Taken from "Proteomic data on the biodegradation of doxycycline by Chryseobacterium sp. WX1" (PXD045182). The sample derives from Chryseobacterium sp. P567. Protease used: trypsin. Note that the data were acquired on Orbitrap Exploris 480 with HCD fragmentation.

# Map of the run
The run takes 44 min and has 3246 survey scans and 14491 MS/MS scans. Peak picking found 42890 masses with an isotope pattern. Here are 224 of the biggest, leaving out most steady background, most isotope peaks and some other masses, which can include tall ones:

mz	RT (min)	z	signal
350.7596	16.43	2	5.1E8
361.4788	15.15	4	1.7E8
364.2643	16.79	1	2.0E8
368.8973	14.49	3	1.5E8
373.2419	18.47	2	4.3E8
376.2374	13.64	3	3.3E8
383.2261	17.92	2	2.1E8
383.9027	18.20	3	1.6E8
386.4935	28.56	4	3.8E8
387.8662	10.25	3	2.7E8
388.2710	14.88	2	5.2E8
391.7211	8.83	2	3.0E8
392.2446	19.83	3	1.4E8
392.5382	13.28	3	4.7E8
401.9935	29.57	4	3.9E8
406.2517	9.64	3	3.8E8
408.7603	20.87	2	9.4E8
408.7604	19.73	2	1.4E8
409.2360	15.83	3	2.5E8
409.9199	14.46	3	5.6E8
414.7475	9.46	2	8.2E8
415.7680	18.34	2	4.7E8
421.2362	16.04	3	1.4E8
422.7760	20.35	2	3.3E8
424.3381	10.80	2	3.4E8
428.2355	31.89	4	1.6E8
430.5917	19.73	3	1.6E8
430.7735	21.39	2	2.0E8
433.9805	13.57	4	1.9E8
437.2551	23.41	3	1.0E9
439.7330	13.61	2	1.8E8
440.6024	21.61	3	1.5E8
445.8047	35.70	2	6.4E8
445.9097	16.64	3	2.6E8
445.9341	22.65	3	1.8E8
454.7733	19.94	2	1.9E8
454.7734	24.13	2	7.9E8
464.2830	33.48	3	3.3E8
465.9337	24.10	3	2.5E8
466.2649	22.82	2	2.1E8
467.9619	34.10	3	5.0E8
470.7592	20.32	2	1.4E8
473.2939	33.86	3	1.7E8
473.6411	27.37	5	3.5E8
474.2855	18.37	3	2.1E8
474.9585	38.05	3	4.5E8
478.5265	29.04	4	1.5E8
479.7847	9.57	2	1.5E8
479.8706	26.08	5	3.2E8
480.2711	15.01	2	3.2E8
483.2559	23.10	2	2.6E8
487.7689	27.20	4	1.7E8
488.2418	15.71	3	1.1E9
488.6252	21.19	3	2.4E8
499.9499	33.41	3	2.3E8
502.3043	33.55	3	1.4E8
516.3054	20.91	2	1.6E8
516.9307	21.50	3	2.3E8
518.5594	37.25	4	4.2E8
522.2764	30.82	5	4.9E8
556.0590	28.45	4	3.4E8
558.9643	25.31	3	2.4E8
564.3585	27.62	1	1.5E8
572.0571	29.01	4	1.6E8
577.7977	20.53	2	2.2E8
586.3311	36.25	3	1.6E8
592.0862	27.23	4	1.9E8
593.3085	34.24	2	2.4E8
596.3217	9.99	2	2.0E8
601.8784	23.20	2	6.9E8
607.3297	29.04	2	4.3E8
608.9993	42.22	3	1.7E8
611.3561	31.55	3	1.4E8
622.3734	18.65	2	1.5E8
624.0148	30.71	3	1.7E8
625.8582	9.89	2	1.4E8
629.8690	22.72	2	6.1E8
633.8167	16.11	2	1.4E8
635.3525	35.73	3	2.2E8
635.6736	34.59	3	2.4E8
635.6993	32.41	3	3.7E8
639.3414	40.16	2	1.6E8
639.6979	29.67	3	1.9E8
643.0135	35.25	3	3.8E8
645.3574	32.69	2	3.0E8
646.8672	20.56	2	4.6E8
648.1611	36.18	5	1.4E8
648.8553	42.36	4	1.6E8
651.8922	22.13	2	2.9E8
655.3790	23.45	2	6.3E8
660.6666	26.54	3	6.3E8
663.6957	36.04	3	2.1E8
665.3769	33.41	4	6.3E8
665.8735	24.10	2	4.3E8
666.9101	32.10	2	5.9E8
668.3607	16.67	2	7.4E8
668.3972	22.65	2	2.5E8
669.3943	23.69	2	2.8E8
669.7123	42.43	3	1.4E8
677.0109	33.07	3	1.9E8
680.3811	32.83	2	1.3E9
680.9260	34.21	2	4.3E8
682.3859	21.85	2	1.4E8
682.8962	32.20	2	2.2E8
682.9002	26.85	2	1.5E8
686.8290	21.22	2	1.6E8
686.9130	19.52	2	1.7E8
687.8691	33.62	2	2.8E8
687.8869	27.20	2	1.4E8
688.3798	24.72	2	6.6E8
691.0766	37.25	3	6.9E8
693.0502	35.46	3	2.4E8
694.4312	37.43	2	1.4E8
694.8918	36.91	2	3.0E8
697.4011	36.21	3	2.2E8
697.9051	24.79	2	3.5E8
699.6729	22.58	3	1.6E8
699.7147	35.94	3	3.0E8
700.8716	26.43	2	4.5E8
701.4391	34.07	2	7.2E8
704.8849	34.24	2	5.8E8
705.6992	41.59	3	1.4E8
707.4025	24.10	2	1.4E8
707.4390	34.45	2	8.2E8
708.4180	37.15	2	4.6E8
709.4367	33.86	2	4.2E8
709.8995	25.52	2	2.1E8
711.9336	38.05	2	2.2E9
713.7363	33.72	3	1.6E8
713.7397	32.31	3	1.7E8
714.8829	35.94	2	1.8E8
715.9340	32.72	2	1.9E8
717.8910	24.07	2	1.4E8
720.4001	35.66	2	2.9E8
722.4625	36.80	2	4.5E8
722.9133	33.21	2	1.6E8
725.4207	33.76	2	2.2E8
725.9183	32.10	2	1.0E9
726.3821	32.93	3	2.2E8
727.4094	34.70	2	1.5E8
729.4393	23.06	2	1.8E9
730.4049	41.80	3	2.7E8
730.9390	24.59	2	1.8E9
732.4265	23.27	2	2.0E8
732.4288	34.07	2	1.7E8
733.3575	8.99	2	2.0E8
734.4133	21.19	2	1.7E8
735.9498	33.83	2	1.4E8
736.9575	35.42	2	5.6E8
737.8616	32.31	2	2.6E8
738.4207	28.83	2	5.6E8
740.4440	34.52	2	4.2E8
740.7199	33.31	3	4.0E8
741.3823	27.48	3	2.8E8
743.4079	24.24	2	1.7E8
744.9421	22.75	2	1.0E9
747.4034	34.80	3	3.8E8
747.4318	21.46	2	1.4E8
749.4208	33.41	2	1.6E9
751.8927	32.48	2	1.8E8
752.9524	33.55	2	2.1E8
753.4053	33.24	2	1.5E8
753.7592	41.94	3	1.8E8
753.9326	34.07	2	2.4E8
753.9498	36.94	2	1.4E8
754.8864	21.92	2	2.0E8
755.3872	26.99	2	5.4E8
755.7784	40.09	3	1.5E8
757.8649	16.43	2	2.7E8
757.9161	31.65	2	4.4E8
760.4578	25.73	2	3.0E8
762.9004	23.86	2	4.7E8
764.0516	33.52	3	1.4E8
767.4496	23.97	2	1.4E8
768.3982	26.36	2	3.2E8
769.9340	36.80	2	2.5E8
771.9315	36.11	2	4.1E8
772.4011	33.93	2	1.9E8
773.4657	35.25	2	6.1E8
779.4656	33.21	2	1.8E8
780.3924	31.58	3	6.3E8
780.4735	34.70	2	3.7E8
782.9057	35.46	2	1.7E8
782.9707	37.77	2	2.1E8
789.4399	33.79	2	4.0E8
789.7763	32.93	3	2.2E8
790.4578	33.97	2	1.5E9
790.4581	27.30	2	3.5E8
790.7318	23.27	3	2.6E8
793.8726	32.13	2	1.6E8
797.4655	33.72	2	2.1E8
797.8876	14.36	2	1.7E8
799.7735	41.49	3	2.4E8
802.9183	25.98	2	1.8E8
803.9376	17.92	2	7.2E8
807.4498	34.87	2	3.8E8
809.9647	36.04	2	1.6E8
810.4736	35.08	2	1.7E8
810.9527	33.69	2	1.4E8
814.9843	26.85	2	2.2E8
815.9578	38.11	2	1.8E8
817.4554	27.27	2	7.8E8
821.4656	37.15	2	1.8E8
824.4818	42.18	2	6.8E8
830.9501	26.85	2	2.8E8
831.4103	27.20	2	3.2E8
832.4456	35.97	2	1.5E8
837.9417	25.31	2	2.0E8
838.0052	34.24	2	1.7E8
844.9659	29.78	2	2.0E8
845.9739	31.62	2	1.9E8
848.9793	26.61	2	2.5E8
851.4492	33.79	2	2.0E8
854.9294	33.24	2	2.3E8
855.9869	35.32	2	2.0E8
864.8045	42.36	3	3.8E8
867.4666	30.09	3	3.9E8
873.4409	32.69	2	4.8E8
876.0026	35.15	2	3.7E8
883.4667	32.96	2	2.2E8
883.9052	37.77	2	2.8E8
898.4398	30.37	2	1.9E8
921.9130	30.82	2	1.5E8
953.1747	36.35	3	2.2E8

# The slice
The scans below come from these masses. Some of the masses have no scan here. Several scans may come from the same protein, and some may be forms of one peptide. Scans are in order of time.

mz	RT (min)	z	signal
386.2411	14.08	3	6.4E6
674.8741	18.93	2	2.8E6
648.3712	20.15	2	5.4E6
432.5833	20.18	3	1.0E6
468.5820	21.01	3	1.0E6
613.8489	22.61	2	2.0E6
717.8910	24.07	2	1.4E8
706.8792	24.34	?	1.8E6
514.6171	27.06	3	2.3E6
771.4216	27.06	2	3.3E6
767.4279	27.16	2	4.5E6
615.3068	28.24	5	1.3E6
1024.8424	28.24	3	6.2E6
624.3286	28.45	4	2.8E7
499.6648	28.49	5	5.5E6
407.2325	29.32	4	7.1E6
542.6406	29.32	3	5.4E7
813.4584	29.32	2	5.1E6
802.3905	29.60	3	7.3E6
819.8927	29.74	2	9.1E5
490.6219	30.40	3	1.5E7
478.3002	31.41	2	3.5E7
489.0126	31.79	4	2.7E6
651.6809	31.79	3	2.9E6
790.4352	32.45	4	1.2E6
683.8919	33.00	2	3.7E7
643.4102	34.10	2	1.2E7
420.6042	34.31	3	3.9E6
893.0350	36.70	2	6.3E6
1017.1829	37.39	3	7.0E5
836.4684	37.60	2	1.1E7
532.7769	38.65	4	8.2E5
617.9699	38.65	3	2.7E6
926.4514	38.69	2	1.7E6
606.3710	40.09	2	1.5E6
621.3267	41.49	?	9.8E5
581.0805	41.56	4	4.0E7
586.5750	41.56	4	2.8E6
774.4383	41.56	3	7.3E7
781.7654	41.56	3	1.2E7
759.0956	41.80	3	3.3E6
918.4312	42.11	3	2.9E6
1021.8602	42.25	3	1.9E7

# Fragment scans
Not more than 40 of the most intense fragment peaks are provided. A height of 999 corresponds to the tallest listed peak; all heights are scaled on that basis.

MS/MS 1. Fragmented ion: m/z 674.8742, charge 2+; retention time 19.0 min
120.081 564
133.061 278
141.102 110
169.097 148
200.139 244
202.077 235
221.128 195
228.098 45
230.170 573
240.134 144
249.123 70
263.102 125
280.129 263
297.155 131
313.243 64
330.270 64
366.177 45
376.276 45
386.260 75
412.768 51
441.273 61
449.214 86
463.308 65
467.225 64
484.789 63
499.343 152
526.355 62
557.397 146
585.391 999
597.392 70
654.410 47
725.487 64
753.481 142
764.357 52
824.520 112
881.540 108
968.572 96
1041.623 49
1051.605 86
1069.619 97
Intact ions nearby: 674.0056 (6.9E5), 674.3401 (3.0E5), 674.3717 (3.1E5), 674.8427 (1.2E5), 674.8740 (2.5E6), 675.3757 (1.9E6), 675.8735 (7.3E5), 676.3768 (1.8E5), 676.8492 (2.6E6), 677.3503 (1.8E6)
Suggested sequence: no confident match

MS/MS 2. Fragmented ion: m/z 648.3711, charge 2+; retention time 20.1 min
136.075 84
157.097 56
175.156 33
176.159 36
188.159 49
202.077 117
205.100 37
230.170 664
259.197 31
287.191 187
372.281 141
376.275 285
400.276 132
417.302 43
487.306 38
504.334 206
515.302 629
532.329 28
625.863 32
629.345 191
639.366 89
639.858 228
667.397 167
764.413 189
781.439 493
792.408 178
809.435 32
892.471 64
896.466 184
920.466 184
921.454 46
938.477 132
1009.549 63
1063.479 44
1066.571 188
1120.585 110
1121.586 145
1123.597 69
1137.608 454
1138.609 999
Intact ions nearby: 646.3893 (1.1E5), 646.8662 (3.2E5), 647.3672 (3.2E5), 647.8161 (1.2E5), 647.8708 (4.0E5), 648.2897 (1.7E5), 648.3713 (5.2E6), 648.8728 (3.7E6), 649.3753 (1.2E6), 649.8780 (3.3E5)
Suggested sequence: [TMT6plex]-GIDNYQK[TMT6plex], probability 0.99
From: Single-stranded-DNA-specific exonuclease RecJ (recJ, A0A1Z3W7H8, Chryseobacterium indologenes)
Fragment annotation: y1 (376.28) | y2 (504.33) | y3 (667.40) | y4 (781.44) | y5 (896.47) | y6 (1009.55) | b1 (287.19) | b2 (400.28) | b3 (515.30) | b4 (629.35) | b5 (792.41) | b6 (920.47) | y4-NH3 (764.41) | a1 (259.20) | a2 (372.28) | a3 (487.31) | a6 (892.47) | prec-H2O 2+ (639.37) | prec-NH3 2+ (639.86) | immonium Y (136.08) | tag ion (230.17)

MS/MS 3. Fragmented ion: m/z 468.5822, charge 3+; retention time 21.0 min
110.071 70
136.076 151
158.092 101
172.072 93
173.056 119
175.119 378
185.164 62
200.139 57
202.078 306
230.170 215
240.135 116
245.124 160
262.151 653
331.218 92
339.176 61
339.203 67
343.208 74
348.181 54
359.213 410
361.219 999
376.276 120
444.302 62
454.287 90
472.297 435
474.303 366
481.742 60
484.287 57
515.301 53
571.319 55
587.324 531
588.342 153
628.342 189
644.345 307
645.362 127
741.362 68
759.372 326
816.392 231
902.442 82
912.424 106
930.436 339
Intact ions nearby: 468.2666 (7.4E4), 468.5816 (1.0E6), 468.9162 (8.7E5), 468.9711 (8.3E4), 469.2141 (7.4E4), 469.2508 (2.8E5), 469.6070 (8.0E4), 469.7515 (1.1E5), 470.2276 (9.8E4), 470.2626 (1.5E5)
Suggested sequence: [TMT6plex]-ELDGN[Deamidated]GNIVSR, probability 0.99
From: Carboxypeptidase regulatory-like domain-containing protein (EU348_17620, A0A411DRC8, Chryseobacterium indologenes)
Fragment annotation: y1 (175.12) | y2 (262.15) | y3 (361.22) | y4 (474.30) | y5 (588.34) | y6 (645.36) | b1 (359.21) | b2 (472.30) | b3 (587.32) | b4 (644.35) | b5 (759.37) | b6 (816.39) | b7 (930.44) | y1-NH3 (158.09) | y2-NH3 (245.12) | y3-H2O (343.21) | y5-NH3 (571.32) | y6-NH3 (628.34) | b2-H2O (454.29) | b5-H2O (741.36) | b7-H2O (912.42) | a1 (331.22) | a2 (444.30) | a7 (902.44) | internal GN (172.07) | internal DG (173.06) | tag ion (230.17)

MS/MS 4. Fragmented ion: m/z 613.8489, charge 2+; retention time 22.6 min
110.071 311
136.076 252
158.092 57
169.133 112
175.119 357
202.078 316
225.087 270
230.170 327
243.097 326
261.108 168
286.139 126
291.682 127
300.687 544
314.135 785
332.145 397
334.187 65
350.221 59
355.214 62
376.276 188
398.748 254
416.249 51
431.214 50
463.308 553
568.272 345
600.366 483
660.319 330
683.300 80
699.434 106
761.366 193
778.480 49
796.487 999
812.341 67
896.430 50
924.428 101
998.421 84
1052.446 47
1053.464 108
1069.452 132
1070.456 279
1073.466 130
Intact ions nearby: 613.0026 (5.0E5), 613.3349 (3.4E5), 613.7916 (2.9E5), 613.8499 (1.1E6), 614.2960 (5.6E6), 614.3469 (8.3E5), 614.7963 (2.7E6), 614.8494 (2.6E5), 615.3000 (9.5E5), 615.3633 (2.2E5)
Suggested sequence: no confident match
Part of the spectrum fits: [TMT6plex]-WEDTYER [z=2] - y1 (175.12) | y4 (568.27) | b3 (660.32) | y5 (683.30) | b4 (761.37) | y6 (812.34) | b5 (924.43)

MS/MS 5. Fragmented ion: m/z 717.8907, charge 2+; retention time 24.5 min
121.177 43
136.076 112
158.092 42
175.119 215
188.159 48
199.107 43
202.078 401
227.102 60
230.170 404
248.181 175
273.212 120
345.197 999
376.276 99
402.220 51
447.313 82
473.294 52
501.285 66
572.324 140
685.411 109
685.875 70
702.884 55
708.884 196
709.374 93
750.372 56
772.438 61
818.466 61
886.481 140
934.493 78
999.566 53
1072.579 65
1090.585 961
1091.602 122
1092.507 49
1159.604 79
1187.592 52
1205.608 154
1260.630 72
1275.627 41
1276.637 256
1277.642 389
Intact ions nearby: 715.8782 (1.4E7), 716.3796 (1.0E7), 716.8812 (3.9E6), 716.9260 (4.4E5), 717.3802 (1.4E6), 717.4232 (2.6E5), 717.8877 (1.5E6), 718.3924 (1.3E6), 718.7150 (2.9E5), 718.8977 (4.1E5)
Suggested sequence: [TMT6plex]-N[Deamidated]GVAISNLSSSR, probability 0.99
From: a variant or close relative of Phosphoglucosamine mutase (AOB46_14050, A0A0N0ZUZ3, Chryseobacterium indologenes)
Fragment annotation: y1 (175.12) | y7 (750.37) | y9 (934.49) | y11 (1090.59) | b1 (345.20) | b2 (402.22) | b3 (501.29) | b4 (572.32) | b5 (685.41) | b6 (772.44) | b7 (886.48) | b8 (999.57) | y1-NH3 (158.09) | y11-H2O (1072.58) | a3 (473.29) | prec-H2O 2+ (708.88) | prec-NH3 2+ (709.37) | tag ion (230.17)

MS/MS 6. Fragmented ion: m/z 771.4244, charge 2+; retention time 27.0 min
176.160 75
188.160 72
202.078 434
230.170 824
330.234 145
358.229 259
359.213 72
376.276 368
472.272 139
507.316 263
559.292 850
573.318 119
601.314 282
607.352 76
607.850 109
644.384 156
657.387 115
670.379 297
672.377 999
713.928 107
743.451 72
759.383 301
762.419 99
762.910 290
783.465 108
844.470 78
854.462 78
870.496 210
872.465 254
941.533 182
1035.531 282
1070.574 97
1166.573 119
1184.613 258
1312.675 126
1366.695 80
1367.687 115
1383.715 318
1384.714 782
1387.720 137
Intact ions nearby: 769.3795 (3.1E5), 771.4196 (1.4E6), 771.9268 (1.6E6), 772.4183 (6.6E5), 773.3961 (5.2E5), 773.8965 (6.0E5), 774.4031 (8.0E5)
Suggested sequence: [TMT6plex]-QNEASLYMK[TMT6plex], probability 0.99
From: Cell surface protein SprA (sprA, A0A411DU86, Chryseobacterium indologenes)
Fragment annotation: y1 (376.28) | y2 (507.32) | y3 (670.38) | y4 (783.47) | y5 (870.50) | y6 (941.53) | y7 (1070.57) | y8 (1184.61) | b1 (358.23) | b2 (472.27) | b3 (601.31) | b5 (759.38) | b6 (872.47) | b7 (1035.53) | b8 (1166.57) | b6-H2O (854.46) | a1 (330.23) | a3 (573.32) | a6 (844.47) | prec-H2O 2+ (762.42) | prec-NH3 2+ (762.91) | tag ion (230.17)

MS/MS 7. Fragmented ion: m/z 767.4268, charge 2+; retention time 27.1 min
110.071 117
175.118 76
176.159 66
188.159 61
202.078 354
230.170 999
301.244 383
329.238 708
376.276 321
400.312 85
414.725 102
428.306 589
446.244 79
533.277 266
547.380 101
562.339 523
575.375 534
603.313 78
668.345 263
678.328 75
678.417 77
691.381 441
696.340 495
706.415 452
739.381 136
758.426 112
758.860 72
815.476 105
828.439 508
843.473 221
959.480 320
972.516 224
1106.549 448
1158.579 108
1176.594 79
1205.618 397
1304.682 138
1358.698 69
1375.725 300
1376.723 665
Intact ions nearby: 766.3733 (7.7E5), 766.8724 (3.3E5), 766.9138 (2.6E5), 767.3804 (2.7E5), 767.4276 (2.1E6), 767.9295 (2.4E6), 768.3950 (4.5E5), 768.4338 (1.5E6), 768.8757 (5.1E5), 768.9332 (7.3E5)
Suggested sequence: [TMT6plex]-VVFMHEGEK[TMT6plex], probability 0.99
From: DNA 3'-5' helicase (AOB46_15870, A0A0N0ZUM0, Chryseobacterium indologenes)
Fragment annotation: y1 (376.28) | y3 (562.34) | y4 (691.38) | y5 (828.44) | y5 2+ (414.73) | y6 (959.48) | y7 (1106.55) | y8 (1205.62) | y8 2+ (603.31) | b1 (329.24) | b2 (428.31) | b3 (575.38) | b4 (706.42) | b5 (843.47) | b6 (972.52) | b8 (1158.58) | a1 (301.24) | a2 (400.31) | a3 (547.38) | a4 (678.42) | a5 (815.48) | prec-H2O 2+ (758.43) | immonium H (110.07) | tag ion (230.17)

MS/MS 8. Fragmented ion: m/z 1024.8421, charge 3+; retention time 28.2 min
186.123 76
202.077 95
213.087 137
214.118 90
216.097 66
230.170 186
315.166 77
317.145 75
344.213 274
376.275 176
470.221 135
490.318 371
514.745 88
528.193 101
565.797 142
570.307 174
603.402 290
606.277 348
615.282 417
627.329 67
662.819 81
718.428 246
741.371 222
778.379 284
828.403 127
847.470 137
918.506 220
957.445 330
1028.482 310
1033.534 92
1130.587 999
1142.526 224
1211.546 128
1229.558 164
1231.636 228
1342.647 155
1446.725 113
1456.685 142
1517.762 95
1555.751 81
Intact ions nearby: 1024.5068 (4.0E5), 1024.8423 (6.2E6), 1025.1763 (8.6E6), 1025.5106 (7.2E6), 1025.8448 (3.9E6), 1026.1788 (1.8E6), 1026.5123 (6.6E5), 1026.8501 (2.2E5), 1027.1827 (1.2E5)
Suggested sequence: [TMT6plex]-NPEGNSEANSLNVASQTPDAEDINK[TMT6plex], probability 0.99
From: Cell surface protein SprA (sprA, A0A411DU86, Chryseobacterium indologenes)
Fragment annotation: y1 (376.28) | y2 (490.32) | y3 (603.40) | y4 (718.43) | y5 (847.47) | y6 (918.51) | y7 (1033.53) | y8 (1130.59) | y8 2+ (565.80) | y9 (1231.64) | y11 (1446.73) | y12 (1517.76) | b1 (344.21) | b3 (570.31) | b4 (627.33) | b5 (741.37) | b6 (828.40) | b7 (957.45) | b8 (1028.48) | b9 (1142.53) | b10 (1229.56) | b11 (1342.65) | b12 (1456.69) | b13 (1555.75) | b10-H2O (1211.55) | internal NV-CO (186.12) | internal PD (213.09) | internal NV (214.12) | internal SQ (216.10) | internal NSL (315.17) | internal SQT (317.15) | internal PDAED (528.19) | tag ion (230.17)

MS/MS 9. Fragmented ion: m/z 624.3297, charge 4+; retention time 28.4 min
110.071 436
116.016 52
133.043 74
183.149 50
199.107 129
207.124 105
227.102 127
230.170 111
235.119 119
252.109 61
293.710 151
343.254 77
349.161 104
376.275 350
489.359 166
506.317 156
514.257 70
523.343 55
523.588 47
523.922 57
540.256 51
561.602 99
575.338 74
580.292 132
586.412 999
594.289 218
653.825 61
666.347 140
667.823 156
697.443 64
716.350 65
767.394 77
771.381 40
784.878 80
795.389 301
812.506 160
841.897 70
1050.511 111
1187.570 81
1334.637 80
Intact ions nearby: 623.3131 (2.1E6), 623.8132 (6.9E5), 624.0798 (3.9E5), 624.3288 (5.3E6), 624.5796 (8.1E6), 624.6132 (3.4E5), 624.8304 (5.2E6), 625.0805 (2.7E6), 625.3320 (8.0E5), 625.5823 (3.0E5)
Suggested sequence: [TMT6plex]-LYC[Carbamidomethyl]EPTGHFPHNPEPLK[TMT6plex], probability 0.99
From: Phosphoglucosamine mutase (AOB46_14050, A0A0N0ZUZ3, Chryseobacterium indologenes)
Fragment annotation: y1 (376.28) | y2 (489.36) | y3 (586.41) | y3 2+ (293.71) | y5 (812.51) | b1 (343.25) | b2 (506.32) | b3 (666.35) | b4 (795.39) | b7 (1050.51) | b8 (1187.57) | b8 2+ (594.29) | b9 (1334.64) | b9 2+ (667.82) | b10 2+ (716.35) | b11 2+ (784.88) | b11 3+ (523.59) | b12 2+ (841.90) | b12 3+ (561.60) | y4-H2O (697.44) | a4 (767.39) | internal PT (199.11) | internal PH-CO (207.12) | internal EP (227.10) | internal PH (235.12) | internal HN (252.11) | internal PHN (349.16) | internal PTGHF (540.26) | immonium H (110.07) | immonium C(cam) (133.04) | tag ion (230.17) | b11 3+ iso1 (523.92)

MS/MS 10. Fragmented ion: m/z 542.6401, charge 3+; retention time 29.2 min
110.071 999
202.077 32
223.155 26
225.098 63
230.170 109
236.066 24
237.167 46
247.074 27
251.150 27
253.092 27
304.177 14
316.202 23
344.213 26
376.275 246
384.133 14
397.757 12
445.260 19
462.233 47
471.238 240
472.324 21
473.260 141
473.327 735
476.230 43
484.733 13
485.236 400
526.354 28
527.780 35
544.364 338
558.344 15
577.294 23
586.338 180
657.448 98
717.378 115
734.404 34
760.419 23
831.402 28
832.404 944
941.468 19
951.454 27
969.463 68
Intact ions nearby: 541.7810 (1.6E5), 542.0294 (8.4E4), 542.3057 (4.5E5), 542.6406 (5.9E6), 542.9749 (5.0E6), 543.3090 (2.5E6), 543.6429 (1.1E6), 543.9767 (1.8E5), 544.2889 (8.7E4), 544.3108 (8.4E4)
Suggested sequence: [TMT6plex]-NEIMDHLAPK[TMT6plex], probability 0.99
From: Glutamate-1-semialdehyde 2,1-aminomutase (hemL, A0AAD1DVB4, Chryseobacterium indologenes)
Fragment annotation: y1 (376.28) | y2 (473.33) | y2 2+ (237.17) | y3 (544.36) | y4 (657.45) | y5 2+ (397.76) | b1 (344.21) | b3 (586.34) | b4 (717.38) | b5 (832.40) | b6 (969.46) | b6 2+ (485.24) | b8 2+ (577.29) | y3-H2O (526.35) | b6-H2O (951.45) | b6-H2O 2+ (476.23) | a2 (445.26) | a3 (558.34) | a6 (941.47) | internal HL-CO (223.16) | internal DH-CO (225.10) | internal MD (247.07) | internal HL (251.15) | internal DH (253.09) | internal MDH (384.13) | immonium H (110.07) | tag ion (230.17)

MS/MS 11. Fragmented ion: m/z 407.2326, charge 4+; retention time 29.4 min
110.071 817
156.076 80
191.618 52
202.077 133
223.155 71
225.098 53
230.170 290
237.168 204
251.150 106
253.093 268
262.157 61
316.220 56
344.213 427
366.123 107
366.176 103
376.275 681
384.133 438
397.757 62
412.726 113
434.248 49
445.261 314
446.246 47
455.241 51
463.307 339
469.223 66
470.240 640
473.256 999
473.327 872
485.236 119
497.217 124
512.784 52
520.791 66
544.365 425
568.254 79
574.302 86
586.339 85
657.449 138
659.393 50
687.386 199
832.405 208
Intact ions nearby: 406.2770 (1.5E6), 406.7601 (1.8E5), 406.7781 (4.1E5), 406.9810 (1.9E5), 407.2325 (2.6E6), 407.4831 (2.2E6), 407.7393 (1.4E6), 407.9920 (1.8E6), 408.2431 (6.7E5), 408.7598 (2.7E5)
The same neutral mass as scan 10, in a different charge state and at about the same time. Recurring here: scan 10's b5, b6 2+, y1, y2, y2 2+, y3, y4 and y5 2+.
Suggested sequence: [TMT6plex]-NEIMDHLAPK[TMT6plex], probability 0.99
From: Glutamate-1-semialdehyde 2,1-aminomutase (hemL, A0AAD1DVB4, Chryseobacterium indologenes)
Fragment annotation: y1 (376.28) | y2 (473.33) | y2 2+ (237.17) | y3 (544.37) | y4 (657.45) | y5 2+ (397.76) | y7 2+ (520.79) | b1 (344.21) | b2 (473.26) | b3 (586.34) | b5 (832.41) | b6 2+ (485.24) | b2-H2O (455.24) | a1 (316.22) | a2 (445.26) | internal HL-CO (223.16) | internal DH-CO (225.10) | internal HL (251.15) | internal DH (253.09) | internal DHL (366.18) | internal MDH (384.13) | internal IMDH (497.22) | immonium H (110.07) | tag ion (230.17)

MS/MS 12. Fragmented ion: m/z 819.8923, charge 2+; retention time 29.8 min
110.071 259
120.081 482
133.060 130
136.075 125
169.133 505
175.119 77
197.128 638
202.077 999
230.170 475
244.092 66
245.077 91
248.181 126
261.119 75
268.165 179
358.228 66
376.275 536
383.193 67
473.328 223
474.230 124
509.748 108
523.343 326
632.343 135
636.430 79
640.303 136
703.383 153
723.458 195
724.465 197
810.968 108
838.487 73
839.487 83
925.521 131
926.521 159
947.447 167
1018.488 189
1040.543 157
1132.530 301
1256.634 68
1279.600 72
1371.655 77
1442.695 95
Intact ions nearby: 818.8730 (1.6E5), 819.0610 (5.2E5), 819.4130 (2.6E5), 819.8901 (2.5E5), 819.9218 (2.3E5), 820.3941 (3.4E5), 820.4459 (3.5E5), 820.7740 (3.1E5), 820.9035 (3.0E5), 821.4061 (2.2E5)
Suggested sequence: [TMT6plex]-SLSDADEANFVAGN, probability 0.99
From: DNA 3'-5' helicase (AOB46_15870, A0A0N0ZUM0, Chryseobacterium indologenes)
Fragment annotation: y1 (133.06) | y3 (261.12) | b4 (632.34) | b5 (703.38) | b7 (947.45) | b8 (1018.49) | b9 (1132.53) | b10 (1279.60) | y3-NH3 (244.09) | immonium F (120.08) | tag ion (230.17)

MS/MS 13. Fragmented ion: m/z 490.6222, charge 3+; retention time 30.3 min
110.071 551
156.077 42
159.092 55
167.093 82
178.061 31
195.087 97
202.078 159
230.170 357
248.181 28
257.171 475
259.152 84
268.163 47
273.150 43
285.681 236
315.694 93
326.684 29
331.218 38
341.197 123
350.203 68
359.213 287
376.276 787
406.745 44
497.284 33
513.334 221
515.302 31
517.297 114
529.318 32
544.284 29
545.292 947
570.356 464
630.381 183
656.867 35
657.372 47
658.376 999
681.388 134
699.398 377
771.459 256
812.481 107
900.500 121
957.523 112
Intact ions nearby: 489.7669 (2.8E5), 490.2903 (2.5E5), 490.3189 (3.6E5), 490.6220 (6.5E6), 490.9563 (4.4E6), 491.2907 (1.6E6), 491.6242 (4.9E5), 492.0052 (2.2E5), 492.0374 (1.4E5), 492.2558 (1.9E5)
Suggested sequence: [TMT6plex]-EWIIEGHK[TMT6plex], probability 0.99
From: Methionine--tRNA ligase (metG, A0A411DLZ0, Chryseobacterium indologenes)
Fragment annotation: y1 (376.28) | y2 (513.33) | y2 2+ (257.17) | y3 (570.36) | y3 2+ (285.68) | y4 (699.40) | y4 2+ (350.20) | y5 (812.48) | y5 2+ (406.75) | b1 (359.21) | b2 (545.29) | b3 (658.38) | b4 (771.46) | b5 (900.50) | b6 (957.52) | y4-H2O (681.39) | y4-H2O 2+ (341.20) | a1 (331.22) | a2 (517.30) | a3 (630.38) | internal GH-CO (167.09) | internal GH (195.09) | immonium H (110.07) | immonium W (159.09) | tag ion (230.17)

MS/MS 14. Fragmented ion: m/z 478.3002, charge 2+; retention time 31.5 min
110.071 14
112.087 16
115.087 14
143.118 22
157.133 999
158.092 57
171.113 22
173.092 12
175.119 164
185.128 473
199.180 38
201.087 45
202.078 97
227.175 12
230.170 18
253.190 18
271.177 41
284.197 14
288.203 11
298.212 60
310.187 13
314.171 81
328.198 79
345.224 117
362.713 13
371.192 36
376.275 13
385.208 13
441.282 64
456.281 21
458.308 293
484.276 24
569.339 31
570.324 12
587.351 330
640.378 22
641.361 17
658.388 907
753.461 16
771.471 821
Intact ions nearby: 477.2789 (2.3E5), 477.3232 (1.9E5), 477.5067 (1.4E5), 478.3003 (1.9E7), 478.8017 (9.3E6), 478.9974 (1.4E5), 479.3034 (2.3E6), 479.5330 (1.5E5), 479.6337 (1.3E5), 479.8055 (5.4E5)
Suggested sequence: AIIAELGLR, probability 0.99
From: Small ribosomal subunit protein uS15 (rpsO, A0A411DQR4, Chryseobacterium indologenes)
Fragment annotation: y1 (175.12) | y2 (288.20) | y3 (345.22) | y4 (458.31) | y5 (587.35) | y6 (658.39) | y7 (771.47) | b2 (185.13) | b3 (298.21) | y1-NH3 (158.09) | y2-NH3 (271.18) | y3-NH3 (328.20) | y4-NH3 (441.28) | y5-H2O (569.34) | y5-NH3 (570.32) | y6-H2O (640.38) | y6-NH3 (641.36) | y7-H2O (753.46) | a2 (157.13) | internal LG-CO (143.12) | internal LG (171.11) | internal AE-CO (173.09) | internal II-CO (199.18) | internal AE (201.09) | internal II (227.18) | internal LGL (284.20) | internal IAE (314.17) | internal AELG (371.19) | immonium R-NH3 (112.09)

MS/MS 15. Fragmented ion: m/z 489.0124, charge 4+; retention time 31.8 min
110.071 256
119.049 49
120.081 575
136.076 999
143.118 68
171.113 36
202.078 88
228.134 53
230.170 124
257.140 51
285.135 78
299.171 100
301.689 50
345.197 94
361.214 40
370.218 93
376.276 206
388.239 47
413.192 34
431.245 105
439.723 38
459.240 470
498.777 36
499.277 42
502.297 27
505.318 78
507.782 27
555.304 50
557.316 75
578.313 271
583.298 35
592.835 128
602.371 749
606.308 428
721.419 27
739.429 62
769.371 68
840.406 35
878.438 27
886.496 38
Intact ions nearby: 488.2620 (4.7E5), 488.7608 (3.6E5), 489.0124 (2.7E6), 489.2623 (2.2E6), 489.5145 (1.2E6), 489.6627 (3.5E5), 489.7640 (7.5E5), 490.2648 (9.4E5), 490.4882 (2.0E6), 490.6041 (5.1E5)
Suggested sequence: [TMT6plex]-DNFYAVQFHPEK[TMT6plex], probability 0.99
From: Imidazole glycerol phosphate synthase subunit HisH (hisH, A0A411DTX0, Chryseobacterium indologenes)
Fragment annotation: y1 (376.28) | y2 (505.32) | y3 (602.37) | y3 2+ (301.69) | y4 (739.43) | y4 2+ (370.22) | y5 (886.50) | y6 2+ (507.78) | y7 2+ (557.32) | y8 2+ (592.84) | b1 (345.20) | b2 (459.24) | b3 (606.31) | b4 (769.37) | b5 (840.41) | y4-H2O (721.42) | y4-H2O 2+ (361.21) | y6-H2O 2+ (498.78) | a2 (431.25) | a3 (578.31) | internal AV-CO (143.12) | internal AV (171.11) | internal VQ (228.13) | internal FH-CO (257.14) | internal FH (285.14) | internal AVQ (299.17) | internal QFH (413.19) | immonium H (110.07) | immonium F (120.08) | immonium Y (136.08) | tag ion (230.17) | y6-H2O 2+ iso1 (499.28)

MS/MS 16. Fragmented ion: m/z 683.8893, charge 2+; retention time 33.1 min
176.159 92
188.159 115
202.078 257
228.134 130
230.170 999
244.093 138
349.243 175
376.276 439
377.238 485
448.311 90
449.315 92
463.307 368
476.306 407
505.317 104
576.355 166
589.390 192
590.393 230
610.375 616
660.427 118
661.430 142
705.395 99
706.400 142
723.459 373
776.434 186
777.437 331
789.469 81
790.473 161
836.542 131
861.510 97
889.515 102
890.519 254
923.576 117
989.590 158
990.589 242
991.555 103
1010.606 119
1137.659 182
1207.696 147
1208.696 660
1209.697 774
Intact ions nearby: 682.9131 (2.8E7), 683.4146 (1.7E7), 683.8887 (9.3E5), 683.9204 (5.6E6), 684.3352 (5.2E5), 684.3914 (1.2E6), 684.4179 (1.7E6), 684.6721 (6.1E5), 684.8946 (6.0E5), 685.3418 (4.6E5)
Suggested sequence: INESSLLFSK[TMT6plex], probability 0.99
From: Methionine--tRNA ligase (metG, A0A411DLZ0, Chryseobacterium indologenes)
Fragment annotation: y1 (376.28) | y2 (463.31) | y3 (610.38) | y4 (723.46) | y5 (836.54) | y6 (923.58) | y7 (1010.61) | b2 (228.13) | tag ion (230.17)

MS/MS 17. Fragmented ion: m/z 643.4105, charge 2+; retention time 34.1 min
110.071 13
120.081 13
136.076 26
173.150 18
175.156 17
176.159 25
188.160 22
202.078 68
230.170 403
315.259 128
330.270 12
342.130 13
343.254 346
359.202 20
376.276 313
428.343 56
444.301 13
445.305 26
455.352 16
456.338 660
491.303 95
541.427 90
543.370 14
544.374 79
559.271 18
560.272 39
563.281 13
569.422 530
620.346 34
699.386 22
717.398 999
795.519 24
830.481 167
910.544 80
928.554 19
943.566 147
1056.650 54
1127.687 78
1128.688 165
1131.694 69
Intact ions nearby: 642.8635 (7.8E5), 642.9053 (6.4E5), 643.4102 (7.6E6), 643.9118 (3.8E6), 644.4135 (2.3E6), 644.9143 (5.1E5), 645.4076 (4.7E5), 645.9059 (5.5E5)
Suggested sequence: [TMT6plex]-LLIPEDK[TMT6plex], probability 0.99
From: Single-stranded-DNA-specific exonuclease RecJ (recJ, A0A1Z3W7H8, Chryseobacterium indologenes)
Fragment annotation: y1 (376.28) | y2 (491.30) | y3 (620.35) | y4 (717.40) | y4 2+ (359.20) | y5 (830.48) | y6 (943.57) | b1 (343.25) | b2 (456.34) | b3 (569.42) | b5 (795.52) | b6 (910.54) | y4-H2O (699.39) | a1 (315.26) | a2 (428.34) | a3 (541.43) | internal PED (342.13) | tag ion (230.17)

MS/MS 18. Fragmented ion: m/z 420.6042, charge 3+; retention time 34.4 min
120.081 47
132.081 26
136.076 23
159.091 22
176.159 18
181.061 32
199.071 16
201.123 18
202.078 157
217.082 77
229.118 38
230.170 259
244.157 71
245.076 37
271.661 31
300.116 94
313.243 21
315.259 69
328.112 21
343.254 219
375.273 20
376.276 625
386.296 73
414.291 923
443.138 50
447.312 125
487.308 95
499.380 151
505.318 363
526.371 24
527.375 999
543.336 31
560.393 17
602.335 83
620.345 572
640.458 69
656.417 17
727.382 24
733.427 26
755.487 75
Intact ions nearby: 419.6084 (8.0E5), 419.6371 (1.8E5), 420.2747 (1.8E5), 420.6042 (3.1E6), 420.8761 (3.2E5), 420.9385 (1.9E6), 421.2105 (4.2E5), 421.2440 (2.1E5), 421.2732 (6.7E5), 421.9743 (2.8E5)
Suggested sequence: [TMT6plex]-LALIDEK[TMT6plex], probability 0.90 or [TMT6plex]-IALLDEK[TMT6plex], probability 0.10
From: Phosphoglucosamine mutase (AOB46_14050, A0A0N0ZUZ3, Chryseobacterium indologenes)
Fragment annotation under the best match: y1 (376.28) | y2 (505.32) | y3 (620.35) | y4 (733.43) | b1 (343.25) | b2 (414.29) | b3 (527.38) | b4 (640.46) | b5 (755.49) | y2-H2O (487.31) | y2-H2O 2+ (244.16) | y3-H2O (602.34) | a1 (315.26) | a2 (386.30) | a3 (499.38) | internal ID-CO (201.12) | internal DE-CO (217.08) | internal ID (229.12) | internal DE (245.08) | tag ion (230.17)

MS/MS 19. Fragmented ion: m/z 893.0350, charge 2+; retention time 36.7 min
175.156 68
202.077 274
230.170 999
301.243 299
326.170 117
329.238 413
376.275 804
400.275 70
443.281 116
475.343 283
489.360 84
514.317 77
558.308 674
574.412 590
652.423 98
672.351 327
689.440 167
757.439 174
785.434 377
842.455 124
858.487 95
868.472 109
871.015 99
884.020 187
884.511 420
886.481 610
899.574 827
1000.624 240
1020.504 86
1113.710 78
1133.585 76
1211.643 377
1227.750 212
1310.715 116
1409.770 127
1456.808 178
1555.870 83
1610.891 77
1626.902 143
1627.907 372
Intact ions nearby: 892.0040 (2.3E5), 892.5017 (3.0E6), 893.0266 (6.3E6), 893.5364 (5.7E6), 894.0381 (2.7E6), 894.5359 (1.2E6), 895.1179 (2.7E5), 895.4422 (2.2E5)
Suggested sequence: [TMT6plex]-VNDNLTPLDVVK[TMT6plex], probability 0.90
From: Phosphoglucosamine mutase (AOB46_14050, A0A0N0ZUZ3, Chryseobacterium indologenes)
Fragment annotation: y1 (376.28) | y2 (475.34) | y3 (574.41) | y4 (689.44) | y6 (899.57) | y7 (1000.62) | y8 (1113.71) | y9 (1227.75) | y11 (1456.81) | b1 (329.24) | b2 (443.28) | b3 (558.31) | b4 (672.35) | b5 (785.43) | b6 (886.48) | b9 (1211.64) | b10 (1310.72) | b11 (1409.77) | b6-H2O (868.47) | a1 (301.24) | a5 (757.44) | a6 (858.49) | prec-H2O 2+ (884.02) | prec-NH3 2+ (884.51) | internal PLD (326.17) | tag ion (230.17)

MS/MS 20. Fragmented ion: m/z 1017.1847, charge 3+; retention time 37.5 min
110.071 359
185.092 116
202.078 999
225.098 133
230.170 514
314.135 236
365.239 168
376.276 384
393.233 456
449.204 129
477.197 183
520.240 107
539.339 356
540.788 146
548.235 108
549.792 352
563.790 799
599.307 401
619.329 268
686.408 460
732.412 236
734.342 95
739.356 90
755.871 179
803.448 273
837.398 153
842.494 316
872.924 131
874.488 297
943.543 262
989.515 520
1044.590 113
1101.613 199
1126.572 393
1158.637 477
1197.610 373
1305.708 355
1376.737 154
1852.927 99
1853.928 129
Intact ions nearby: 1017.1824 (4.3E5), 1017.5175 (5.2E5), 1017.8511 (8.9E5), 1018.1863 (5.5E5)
Suggested sequence: [TMT6plex]-YPEIAAN[Deamidated]HAPSEYAFGGTTGVFYK[TMT6plex], probability 0.99
From: Carboxypeptidase regulatory-like domain-containing protein (EU348_17620, A0A411DRC8, Chryseobacterium indologenes)
Fragment annotation: y1 (376.28) | y2 (539.34) | y3 (686.41) | y5 (842.49) | y6 (943.54) | y7 (1044.59) | y8 (1101.61) | y9 (1158.64) | y10 (1305.71) | y11 (1376.74) | y15 (1852.93) | b1 (393.23) | b3 (619.33) | b4 (732.41) | b5 (803.45) | b6 (874.49) | b7 (989.52) | b8 (1126.57) | b8 2+ (563.79) | b9 (1197.61) | b9 2+ (599.31) | b12 2+ (755.87) | b13 2+ (837.40) | b14 2+ (872.92) | a1 (365.24) | internal PS (185.09) | internal PSE (314.14) | internal PSEY (477.20) | internal PSEYA (548.24) | immonium H (110.07) | tag ion (230.17) | y15 iso1 (1853.93)

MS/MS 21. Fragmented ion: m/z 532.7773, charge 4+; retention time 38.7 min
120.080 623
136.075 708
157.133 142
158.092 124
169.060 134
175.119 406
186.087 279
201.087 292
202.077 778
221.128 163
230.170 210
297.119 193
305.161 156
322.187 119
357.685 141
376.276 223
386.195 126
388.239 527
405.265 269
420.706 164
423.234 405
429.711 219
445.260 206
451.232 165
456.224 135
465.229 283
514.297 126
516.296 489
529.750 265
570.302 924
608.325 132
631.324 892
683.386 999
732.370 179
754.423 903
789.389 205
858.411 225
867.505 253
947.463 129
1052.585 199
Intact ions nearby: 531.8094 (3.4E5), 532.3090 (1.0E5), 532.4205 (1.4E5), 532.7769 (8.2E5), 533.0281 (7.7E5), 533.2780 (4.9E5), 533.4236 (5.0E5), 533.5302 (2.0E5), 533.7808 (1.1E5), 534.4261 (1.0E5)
Suggested sequence: [TMT6plex]-SAQDTGSAEGQIALFTFR, probability 0.99
From: Small ribosomal subunit protein uS15 (rpsO, A0A411DQR4, Chryseobacterium indologenes)
Fragment annotation: y1 (175.12) | y2 (322.19) | y3 (423.23) | y4 (570.30) | y5 (683.39) | y6 (754.42) | y7 (867.51) | y9 (1052.59) | b2 (388.24) | b3 (516.30) | b4 (631.32) | b5 (732.37) | b6 (789.39) | b8 (947.46) | y1-NH3 (158.09) | y2-NH3 (305.16) | b7-H2O (858.41) | internal GQ (186.09) | internal AE (201.09) | immonium F (120.08) | tag ion (230.17)

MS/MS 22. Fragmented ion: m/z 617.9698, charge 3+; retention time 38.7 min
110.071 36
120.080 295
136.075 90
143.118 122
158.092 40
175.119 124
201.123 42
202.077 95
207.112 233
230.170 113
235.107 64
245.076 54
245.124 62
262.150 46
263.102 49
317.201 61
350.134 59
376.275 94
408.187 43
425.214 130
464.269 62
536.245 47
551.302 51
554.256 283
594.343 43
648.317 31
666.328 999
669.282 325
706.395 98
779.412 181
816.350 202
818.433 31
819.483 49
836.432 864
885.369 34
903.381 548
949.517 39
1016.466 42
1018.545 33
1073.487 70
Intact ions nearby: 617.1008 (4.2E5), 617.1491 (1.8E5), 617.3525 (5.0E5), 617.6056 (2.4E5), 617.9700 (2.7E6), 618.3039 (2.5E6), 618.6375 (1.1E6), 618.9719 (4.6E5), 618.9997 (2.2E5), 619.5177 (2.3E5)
Suggested sequence: [TMT6plex]-SFSDLGISFDEYSR, probability 0.99
From: Methionine--tRNA ligase (metG, A0A411DLZ0, Chryseobacterium indologenes)
Fragment annotation: y1 (175.12) | y2 (262.15) | y3 (425.21) | y4 (554.26) | y5 (669.28) | y6 (816.35) | y7 (903.38) | y8 (1016.47) | y9 (1073.49) | b1 (317.20) | b2 (464.27) | b3 (551.30) | b4 (666.33) | b5 (779.41) | b6 (836.43) | b7 (949.52) | y1-NH3 (158.09) | y2-NH3 (245.12) | y3-NH3 (408.19) | y4-H2O (536.25) | y7-H2O (885.37) | b4-H2O (648.32) | b8-H2O (1018.55) | internal IS (201.12) | internal FS-CO (207.11) | internal FS (235.11) | internal DE (245.08) | internal FD (263.10) | internal FSD (350.13) | immonium F (120.08) | immonium Y (136.08) | tag ion (230.17)

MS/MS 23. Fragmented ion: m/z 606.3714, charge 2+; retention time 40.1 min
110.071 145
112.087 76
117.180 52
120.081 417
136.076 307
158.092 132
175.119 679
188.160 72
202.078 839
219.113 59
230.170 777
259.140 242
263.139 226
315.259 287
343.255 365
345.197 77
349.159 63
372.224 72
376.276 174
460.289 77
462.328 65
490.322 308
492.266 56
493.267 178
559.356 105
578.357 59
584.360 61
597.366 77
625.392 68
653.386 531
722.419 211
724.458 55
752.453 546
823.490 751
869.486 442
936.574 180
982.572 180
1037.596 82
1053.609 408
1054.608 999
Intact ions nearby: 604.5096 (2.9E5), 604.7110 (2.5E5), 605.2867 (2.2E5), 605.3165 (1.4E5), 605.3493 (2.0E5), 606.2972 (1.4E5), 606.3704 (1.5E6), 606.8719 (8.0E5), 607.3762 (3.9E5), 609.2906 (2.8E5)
Suggested sequence: [TMT6plex]-LFYVALTR, probability 0.99
From: DNA 3'-5' helicase (AOB46_15870, A0A0N0ZUM0, Chryseobacterium indologenes)
Fragment annotation: y1 (175.12) | y4 (460.29) | y5 (559.36) | y6 (722.42) | y7 (869.49) | b1 (343.26) | b2 (490.32) | b3 (653.39) | b4 (752.45) | b5 (823.49) | b6 (936.57) | y1-NH3 (158.09) | y2-NH3 (259.14) | y3-NH3 (372.22) | a1 (315.26) | a2 (462.33) | a3 (625.39) | a4 (724.46) | prec-H2O 2+ (597.37) | internal YV (263.14) | immonium R-NH3 (112.09) | immonium F (120.08) | immonium Y (136.08) | tag ion (230.17)

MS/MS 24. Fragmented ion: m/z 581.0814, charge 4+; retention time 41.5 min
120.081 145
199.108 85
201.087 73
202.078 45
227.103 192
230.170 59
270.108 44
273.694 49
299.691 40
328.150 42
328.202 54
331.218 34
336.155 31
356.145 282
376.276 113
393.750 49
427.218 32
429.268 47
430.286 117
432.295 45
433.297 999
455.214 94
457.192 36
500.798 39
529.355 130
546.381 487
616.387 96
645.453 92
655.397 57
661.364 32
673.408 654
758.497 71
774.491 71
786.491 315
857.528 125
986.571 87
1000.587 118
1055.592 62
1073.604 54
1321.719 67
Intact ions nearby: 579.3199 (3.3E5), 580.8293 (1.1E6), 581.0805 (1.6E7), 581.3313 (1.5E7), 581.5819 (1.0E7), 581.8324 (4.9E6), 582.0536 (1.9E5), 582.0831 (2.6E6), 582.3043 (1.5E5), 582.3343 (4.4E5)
Suggested sequence: [TMT6plex]-TVVSGIAESFTPEEVIGK[TMT6plex], probability 0.99
From: a variant or close relative of Methionine--tRNA ligase (metG, A0A411DLZ0, Chryseobacterium indologenes)
Fragment annotation: y1 (376.28) | y2 (433.30) | y3 (546.38) | y3 2+ (273.69) | y4 (645.45) | y5 (774.49) | y7 (1000.59) | y7 2+ (500.80) | b1 (331.22) | b2 (430.29) | b3 (529.36) | b4 (616.39) | b5 (673.41) | b6 (786.49) | b7 (857.53) | b8 (986.57) | b9 (1073.60) | b11 (1321.72) | b5-H2O (655.40) | b9-H2O (1055.59) | a6 (758.50) | internal TP (199.11) | internal AE (201.09) | internal PE (227.10) | internal TPE (328.15) | internal SFT (336.16) | internal PEE (356.15) | internal PEEV (455.21) | internal TPEE (457.19) | immonium F (120.08) | tag ion (230.17)

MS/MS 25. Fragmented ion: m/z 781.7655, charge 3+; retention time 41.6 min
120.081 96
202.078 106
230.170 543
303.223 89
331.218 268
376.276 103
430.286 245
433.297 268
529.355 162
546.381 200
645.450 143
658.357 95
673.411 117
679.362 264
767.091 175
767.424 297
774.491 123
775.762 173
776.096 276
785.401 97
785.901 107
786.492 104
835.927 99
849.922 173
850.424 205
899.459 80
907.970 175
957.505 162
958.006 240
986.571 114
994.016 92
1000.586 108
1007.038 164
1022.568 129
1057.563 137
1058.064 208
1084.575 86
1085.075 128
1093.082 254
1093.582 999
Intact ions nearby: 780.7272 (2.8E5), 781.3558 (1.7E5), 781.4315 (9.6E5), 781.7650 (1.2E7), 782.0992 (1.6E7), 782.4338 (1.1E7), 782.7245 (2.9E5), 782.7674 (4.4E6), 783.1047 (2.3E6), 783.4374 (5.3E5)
Against scan 24, the neutral mass is about 21.98 Da heavier. The peaks in common include scan 24's b5, b6, b8, y1, y2, y3, y4 and y5. Shifted by that mass: that scan's y7 to 1022.57.
Suggested sequence: [TMT6plex]-TVVSGIAESFTPEEVIGK[TMT6plex] + a sodium ion in place of a proton (+21.982 Da) (site open), probability 0.90
From: a variant or close relative of Methionine--tRNA ligase (metG, A0A411DLZ0, Chryseobacterium indologenes)
Fragment annotation: y1 (376.28) | y2 (433.30) | y3 (546.38) | y4 (645.45) | y5 (774.49) | y7 (1022.57) | y10 2+ (679.36) | y15 2+ (907.97) | y16 2+ (957.51) | y17 2+ (1007.04) | b1 (331.22) | b2 (430.29) | b3 (529.36) | b5 (673.41) | b6 (786.49) | b8 (986.57) | y15-NH3 2+ (899.46) | a1 (303.22) | prec-H2O 3+ (775.76) | prec-NH3 3+ (776.10) | immonium F (120.08) | tag ion (230.17) | y16 2+ iso1 (958.01)

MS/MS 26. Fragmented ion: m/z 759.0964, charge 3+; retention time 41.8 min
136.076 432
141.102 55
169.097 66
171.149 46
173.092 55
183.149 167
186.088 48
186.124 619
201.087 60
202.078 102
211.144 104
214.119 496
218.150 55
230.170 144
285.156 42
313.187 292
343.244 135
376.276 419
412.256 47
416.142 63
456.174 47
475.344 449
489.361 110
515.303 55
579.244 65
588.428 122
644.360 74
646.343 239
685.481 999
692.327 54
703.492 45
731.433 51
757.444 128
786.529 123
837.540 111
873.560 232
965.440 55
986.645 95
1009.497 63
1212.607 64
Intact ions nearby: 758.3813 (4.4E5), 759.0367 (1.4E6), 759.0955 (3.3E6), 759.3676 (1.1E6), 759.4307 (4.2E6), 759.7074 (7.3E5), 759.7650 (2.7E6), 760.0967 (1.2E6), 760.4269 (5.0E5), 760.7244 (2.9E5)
Suggested sequence: NVVVDANDLSYVISTPIVK[TMT6plex], probability 0.99
From: Carboxypeptidase regulatory-like domain-containing protein (EU348_17620, A0A411DRC8, Chryseobacterium indologenes)
Fragment annotation: y1 (376.28) | y2 (475.34) | y3 (588.43) | y4 (685.48) | y4 2+ (343.24) | y5 (786.53) | y6 (873.56) | y7 (986.65) | b2 (214.12) | b3 (313.19) | b4 (412.26) | b10-H2O (1009.50) | a2 (186.12) | internal PI-CO (183.15) | internal AN (186.09) | internal PI (211.14) | internal DAND (416.14) | immonium Y (136.08) | tag ion (230.17)

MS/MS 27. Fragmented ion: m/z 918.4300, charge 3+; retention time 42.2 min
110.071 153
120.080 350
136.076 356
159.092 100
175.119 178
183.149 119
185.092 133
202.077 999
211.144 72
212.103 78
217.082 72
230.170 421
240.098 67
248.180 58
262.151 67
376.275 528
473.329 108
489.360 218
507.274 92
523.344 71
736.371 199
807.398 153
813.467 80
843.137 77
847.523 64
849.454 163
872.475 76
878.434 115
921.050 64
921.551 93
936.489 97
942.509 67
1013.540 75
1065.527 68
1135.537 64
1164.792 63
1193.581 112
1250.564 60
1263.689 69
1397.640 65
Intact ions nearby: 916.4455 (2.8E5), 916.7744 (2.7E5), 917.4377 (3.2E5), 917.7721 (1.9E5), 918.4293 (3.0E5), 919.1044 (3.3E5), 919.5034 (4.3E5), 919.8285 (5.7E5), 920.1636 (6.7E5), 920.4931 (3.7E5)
Suggested sequence: [TMT6plex]-FTEEISEQYFDEQAGEFLADR, probability 0.99
From: a variant or close relative of Methionine--tRNA ligase (metG, A0A411DLZ0, Chryseobacterium indologenes)
Fragment annotation: y1 (175.12) | y7 (807.40) | y8 (878.43) | y10 (1135.54) | y11 (1250.56) | y12 (1397.64) | b4 (736.37) | b5 (849.45) | b6 (936.49) | b7 (1065.53) | b8 (1193.58) | immonium F (120.08) | immonium Y (136.08) | tag ion (230.17)

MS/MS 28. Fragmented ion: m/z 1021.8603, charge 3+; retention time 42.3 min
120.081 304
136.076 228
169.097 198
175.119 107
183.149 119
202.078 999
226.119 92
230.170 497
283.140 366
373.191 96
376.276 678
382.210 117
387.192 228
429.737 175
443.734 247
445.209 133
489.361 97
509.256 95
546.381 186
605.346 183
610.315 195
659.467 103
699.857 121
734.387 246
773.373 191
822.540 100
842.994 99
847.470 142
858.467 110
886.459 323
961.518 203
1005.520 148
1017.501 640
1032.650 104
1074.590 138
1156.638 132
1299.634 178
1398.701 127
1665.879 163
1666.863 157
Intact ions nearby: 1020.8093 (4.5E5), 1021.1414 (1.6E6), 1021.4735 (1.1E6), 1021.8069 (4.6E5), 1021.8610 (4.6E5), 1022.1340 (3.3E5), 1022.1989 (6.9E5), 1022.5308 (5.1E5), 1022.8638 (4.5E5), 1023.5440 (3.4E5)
Suggested sequence: [TMT6plex]-AHGDYIMPANVPAFEFLNLENDK[TMT6plex], probability 0.99
From: Methionine--tRNA ligase (metG, A0A411DLZ0, Chryseobacterium indologenes)
Fragment annotation: y1 (376.28) | y3 (605.35) | y4 (734.39) | y5 (847.47) | y6 (961.52) | y7 (1074.59) | y12 (1665.88) | b4 (610.32) | b5 (773.37) | b5 2+ (387.19) | b6 (886.46) | b6 2+ (443.73) | b7 (1017.50) | b7 2+ (509.26) | b10 (1299.63) | b11 (1398.70) | b11 2+ (699.86) | a6 (858.47) | internal PA (169.10) | internal PAN (283.14) | internal PANV (382.21) | internal PAFE (445.21) | immonium F (120.08) | immonium Y (136.08) | tag ion (230.17)

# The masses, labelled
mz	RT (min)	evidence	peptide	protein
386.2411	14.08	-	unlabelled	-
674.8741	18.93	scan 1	unlabelled	-
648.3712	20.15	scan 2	[TMT6plex]-GIDNYQK[TMT6plex]	recJ
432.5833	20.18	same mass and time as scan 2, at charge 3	[TMT6plex]-GIDNYQK[TMT6plex]	recJ
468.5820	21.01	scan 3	[TMT6plex]-ELDGN[Deamidated]GNIVSR	Carboxypeptidase regulatory-like domain-containing protein (A0A411DRC8)
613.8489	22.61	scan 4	unlabelled	-
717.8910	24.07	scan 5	[TMT6plex]-N[Deamidated]GVAISNLSSSR	a variant or close relative of Phosphoglucosamine mutase (A0A0N0ZUZ3)
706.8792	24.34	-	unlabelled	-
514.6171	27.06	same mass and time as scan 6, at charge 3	[TMT6plex]-QNEASLYMK[TMT6plex]	sprA
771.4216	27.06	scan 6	[TMT6plex]-QNEASLYMK[TMT6plex]	sprA
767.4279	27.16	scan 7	[TMT6plex]-VVFMHEGEK[TMT6plex]	DNA 3'-5' helicase (A0A0N0ZUM0)
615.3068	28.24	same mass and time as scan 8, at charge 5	[TMT6plex]-NPEGNSEANSLNVASQTPDAEDINK[TMT6plex]	sprA
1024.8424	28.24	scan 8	[TMT6plex]-NPEGNSEANSLNVASQTPDAEDINK[TMT6plex]	sprA
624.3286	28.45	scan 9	[TMT6plex]-LYC[Carbamidomethyl]EPTGHFPHNPEPLK[TMT6plex]	Phosphoglucosamine mutase (A0A0N0ZUZ3)
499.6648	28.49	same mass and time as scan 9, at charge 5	[TMT6plex]-LYC[Carbamidomethyl]EPTGHFPHNPEPLK[TMT6plex]	Phosphoglucosamine mutase (A0A0N0ZUZ3)
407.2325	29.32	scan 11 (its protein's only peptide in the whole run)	[TMT6plex]-NEIMDHLAPK[TMT6plex]	hemL (rests on one peptide)
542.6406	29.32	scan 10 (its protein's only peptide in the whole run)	[TMT6plex]-NEIMDHLAPK[TMT6plex]	hemL (rests on one peptide)
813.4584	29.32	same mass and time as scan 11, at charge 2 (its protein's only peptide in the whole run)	[TMT6plex]-NEIMDHLAPK[TMT6plex]	hemL (rests on one peptide)
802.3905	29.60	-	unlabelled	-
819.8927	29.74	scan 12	[TMT6plex]-SLSDADEANFVAGN	DNA 3'-5' helicase (A0A0N0ZUM0)
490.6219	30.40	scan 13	[TMT6plex]-EWIIEGHK[TMT6plex]	metG
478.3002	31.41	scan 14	AIIAELGLR	rpsO
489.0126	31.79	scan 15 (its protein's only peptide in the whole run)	[TMT6plex]-DNFYAVQFHPEK[TMT6plex]	hisH (rests on one peptide)
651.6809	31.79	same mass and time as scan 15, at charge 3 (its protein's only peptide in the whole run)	[TMT6plex]-DNFYAVQFHPEK[TMT6plex]	hisH (rests on one peptide)
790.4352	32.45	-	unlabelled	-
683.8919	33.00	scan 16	INESSLLFSK[TMT6plex]	metG
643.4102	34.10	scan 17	[TMT6plex]-LLIPEDK[TMT6plex]	recJ
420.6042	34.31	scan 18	[TMT6plex]-LALIDEK[TMT6plex]	Phosphoglucosamine mutase (A0A0N0ZUZ3)
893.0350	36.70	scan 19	[TMT6plex]-VNDNLTPLDVVK[TMT6plex]	Phosphoglucosamine mutase (A0A0N0ZUZ3)
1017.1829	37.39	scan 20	[TMT6plex]-YPEIAAN[Deamidated]HAPSEYAFGGTTGVFYK[TMT6plex]	Carboxypeptidase regulatory-like domain-containing protein (A0A411DRC8)
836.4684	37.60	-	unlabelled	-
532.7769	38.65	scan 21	[TMT6plex]-SAQDTGSAEGQIALFTFR	rpsO
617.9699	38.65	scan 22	[TMT6plex]-SFSDLGISFDEYSR	metG
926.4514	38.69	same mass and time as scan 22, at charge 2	[TMT6plex]-SFSDLGISFDEYSR	metG
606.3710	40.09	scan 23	[TMT6plex]-LFYVALTR	DNA 3'-5' helicase (A0A0N0ZUM0)
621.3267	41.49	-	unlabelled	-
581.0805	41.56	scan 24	[TMT6plex]-TVVSGIAESFTPEEVIGK[TMT6plex]	a variant or close relative of metG
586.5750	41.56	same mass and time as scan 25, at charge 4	[TMT6plex]-TVVSGIAESFTPEEVIGK[TMT6plex], carrying a sodium ion in place of a proton (+21.982 Da) at an undetermined site	a variant or close relative of metG
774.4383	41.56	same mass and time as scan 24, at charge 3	[TMT6plex]-TVVSGIAESFTPEEVIGK[TMT6plex]	a variant or close relative of metG
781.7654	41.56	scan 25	[TMT6plex]-TVVSGIAESFTPEEVIGK[TMT6plex] + a sodium ion in place of a proton (+21.982 Da) (site open)	a variant or close relative of metG
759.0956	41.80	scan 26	NVVVDANDLSYVISTPIVK[TMT6plex]	Carboxypeptidase regulatory-like domain-containing protein (A0A411DRC8)
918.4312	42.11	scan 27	[TMT6plex]-FTEEISEQYFDEQAGEFLADR	a variant or close relative of metG
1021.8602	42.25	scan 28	[TMT6plex]-AHGDYIMPANVPAFEFLNLENDK[TMT6plex]	metG

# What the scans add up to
- Scans 2 and 17: 2 peptides of Single-stranded-DNA-specific exonuclease RecJ (recJ, A0A1Z3W7H8, Chryseobacterium indologenes). These scans cover residues 37-43 and 264-270 of its 570 residues.
- Scans 3, 20 and 26: 3 peptides of Carboxypeptidase regulatory-like domain-containing protein (EU348_17620, A0A411DRC8, Chryseobacterium indologenes). These scans cover residues 196-219, 658-676 and 777-787 of its 958 residues.
- Scans 5, 9, 18 and 19: 4 peptides of Phosphoglucosamine mutase (AOB46_14050, A0A0N0ZUZ3, Chryseobacterium indologenes) or of its close relatives.
- Scans 6 and 8: 2 peptides of Cell surface protein SprA (sprA, A0A411DU86, Chryseobacterium indologenes). These scans cover residues 1088-1112 and 1278-1286 of its 2347 residues.
- Scans 7, 12 and 23: 3 peptides of DNA 3'-5' helicase (AOB46_15870, A0A0N0ZUM0, Chryseobacterium indologenes). These scans cover residues 327-340, 608-615 and 756-764 of its 776 residues.
- Scans 13, 16, 22, 24, 25, 27 and 28: 6 peptides of Methionine--tRNA ligase (metG, A0A411DLZ0, Chryseobacterium indologenes) or of its close relatives.
- Scans 14 and 21: 2 peptides of Small ribosomal subunit protein uS15 (rpsO, A0A411DQR4, Chryseobacterium indologenes). These scans cover residues 18-35 and 80-88 of its 89 residues.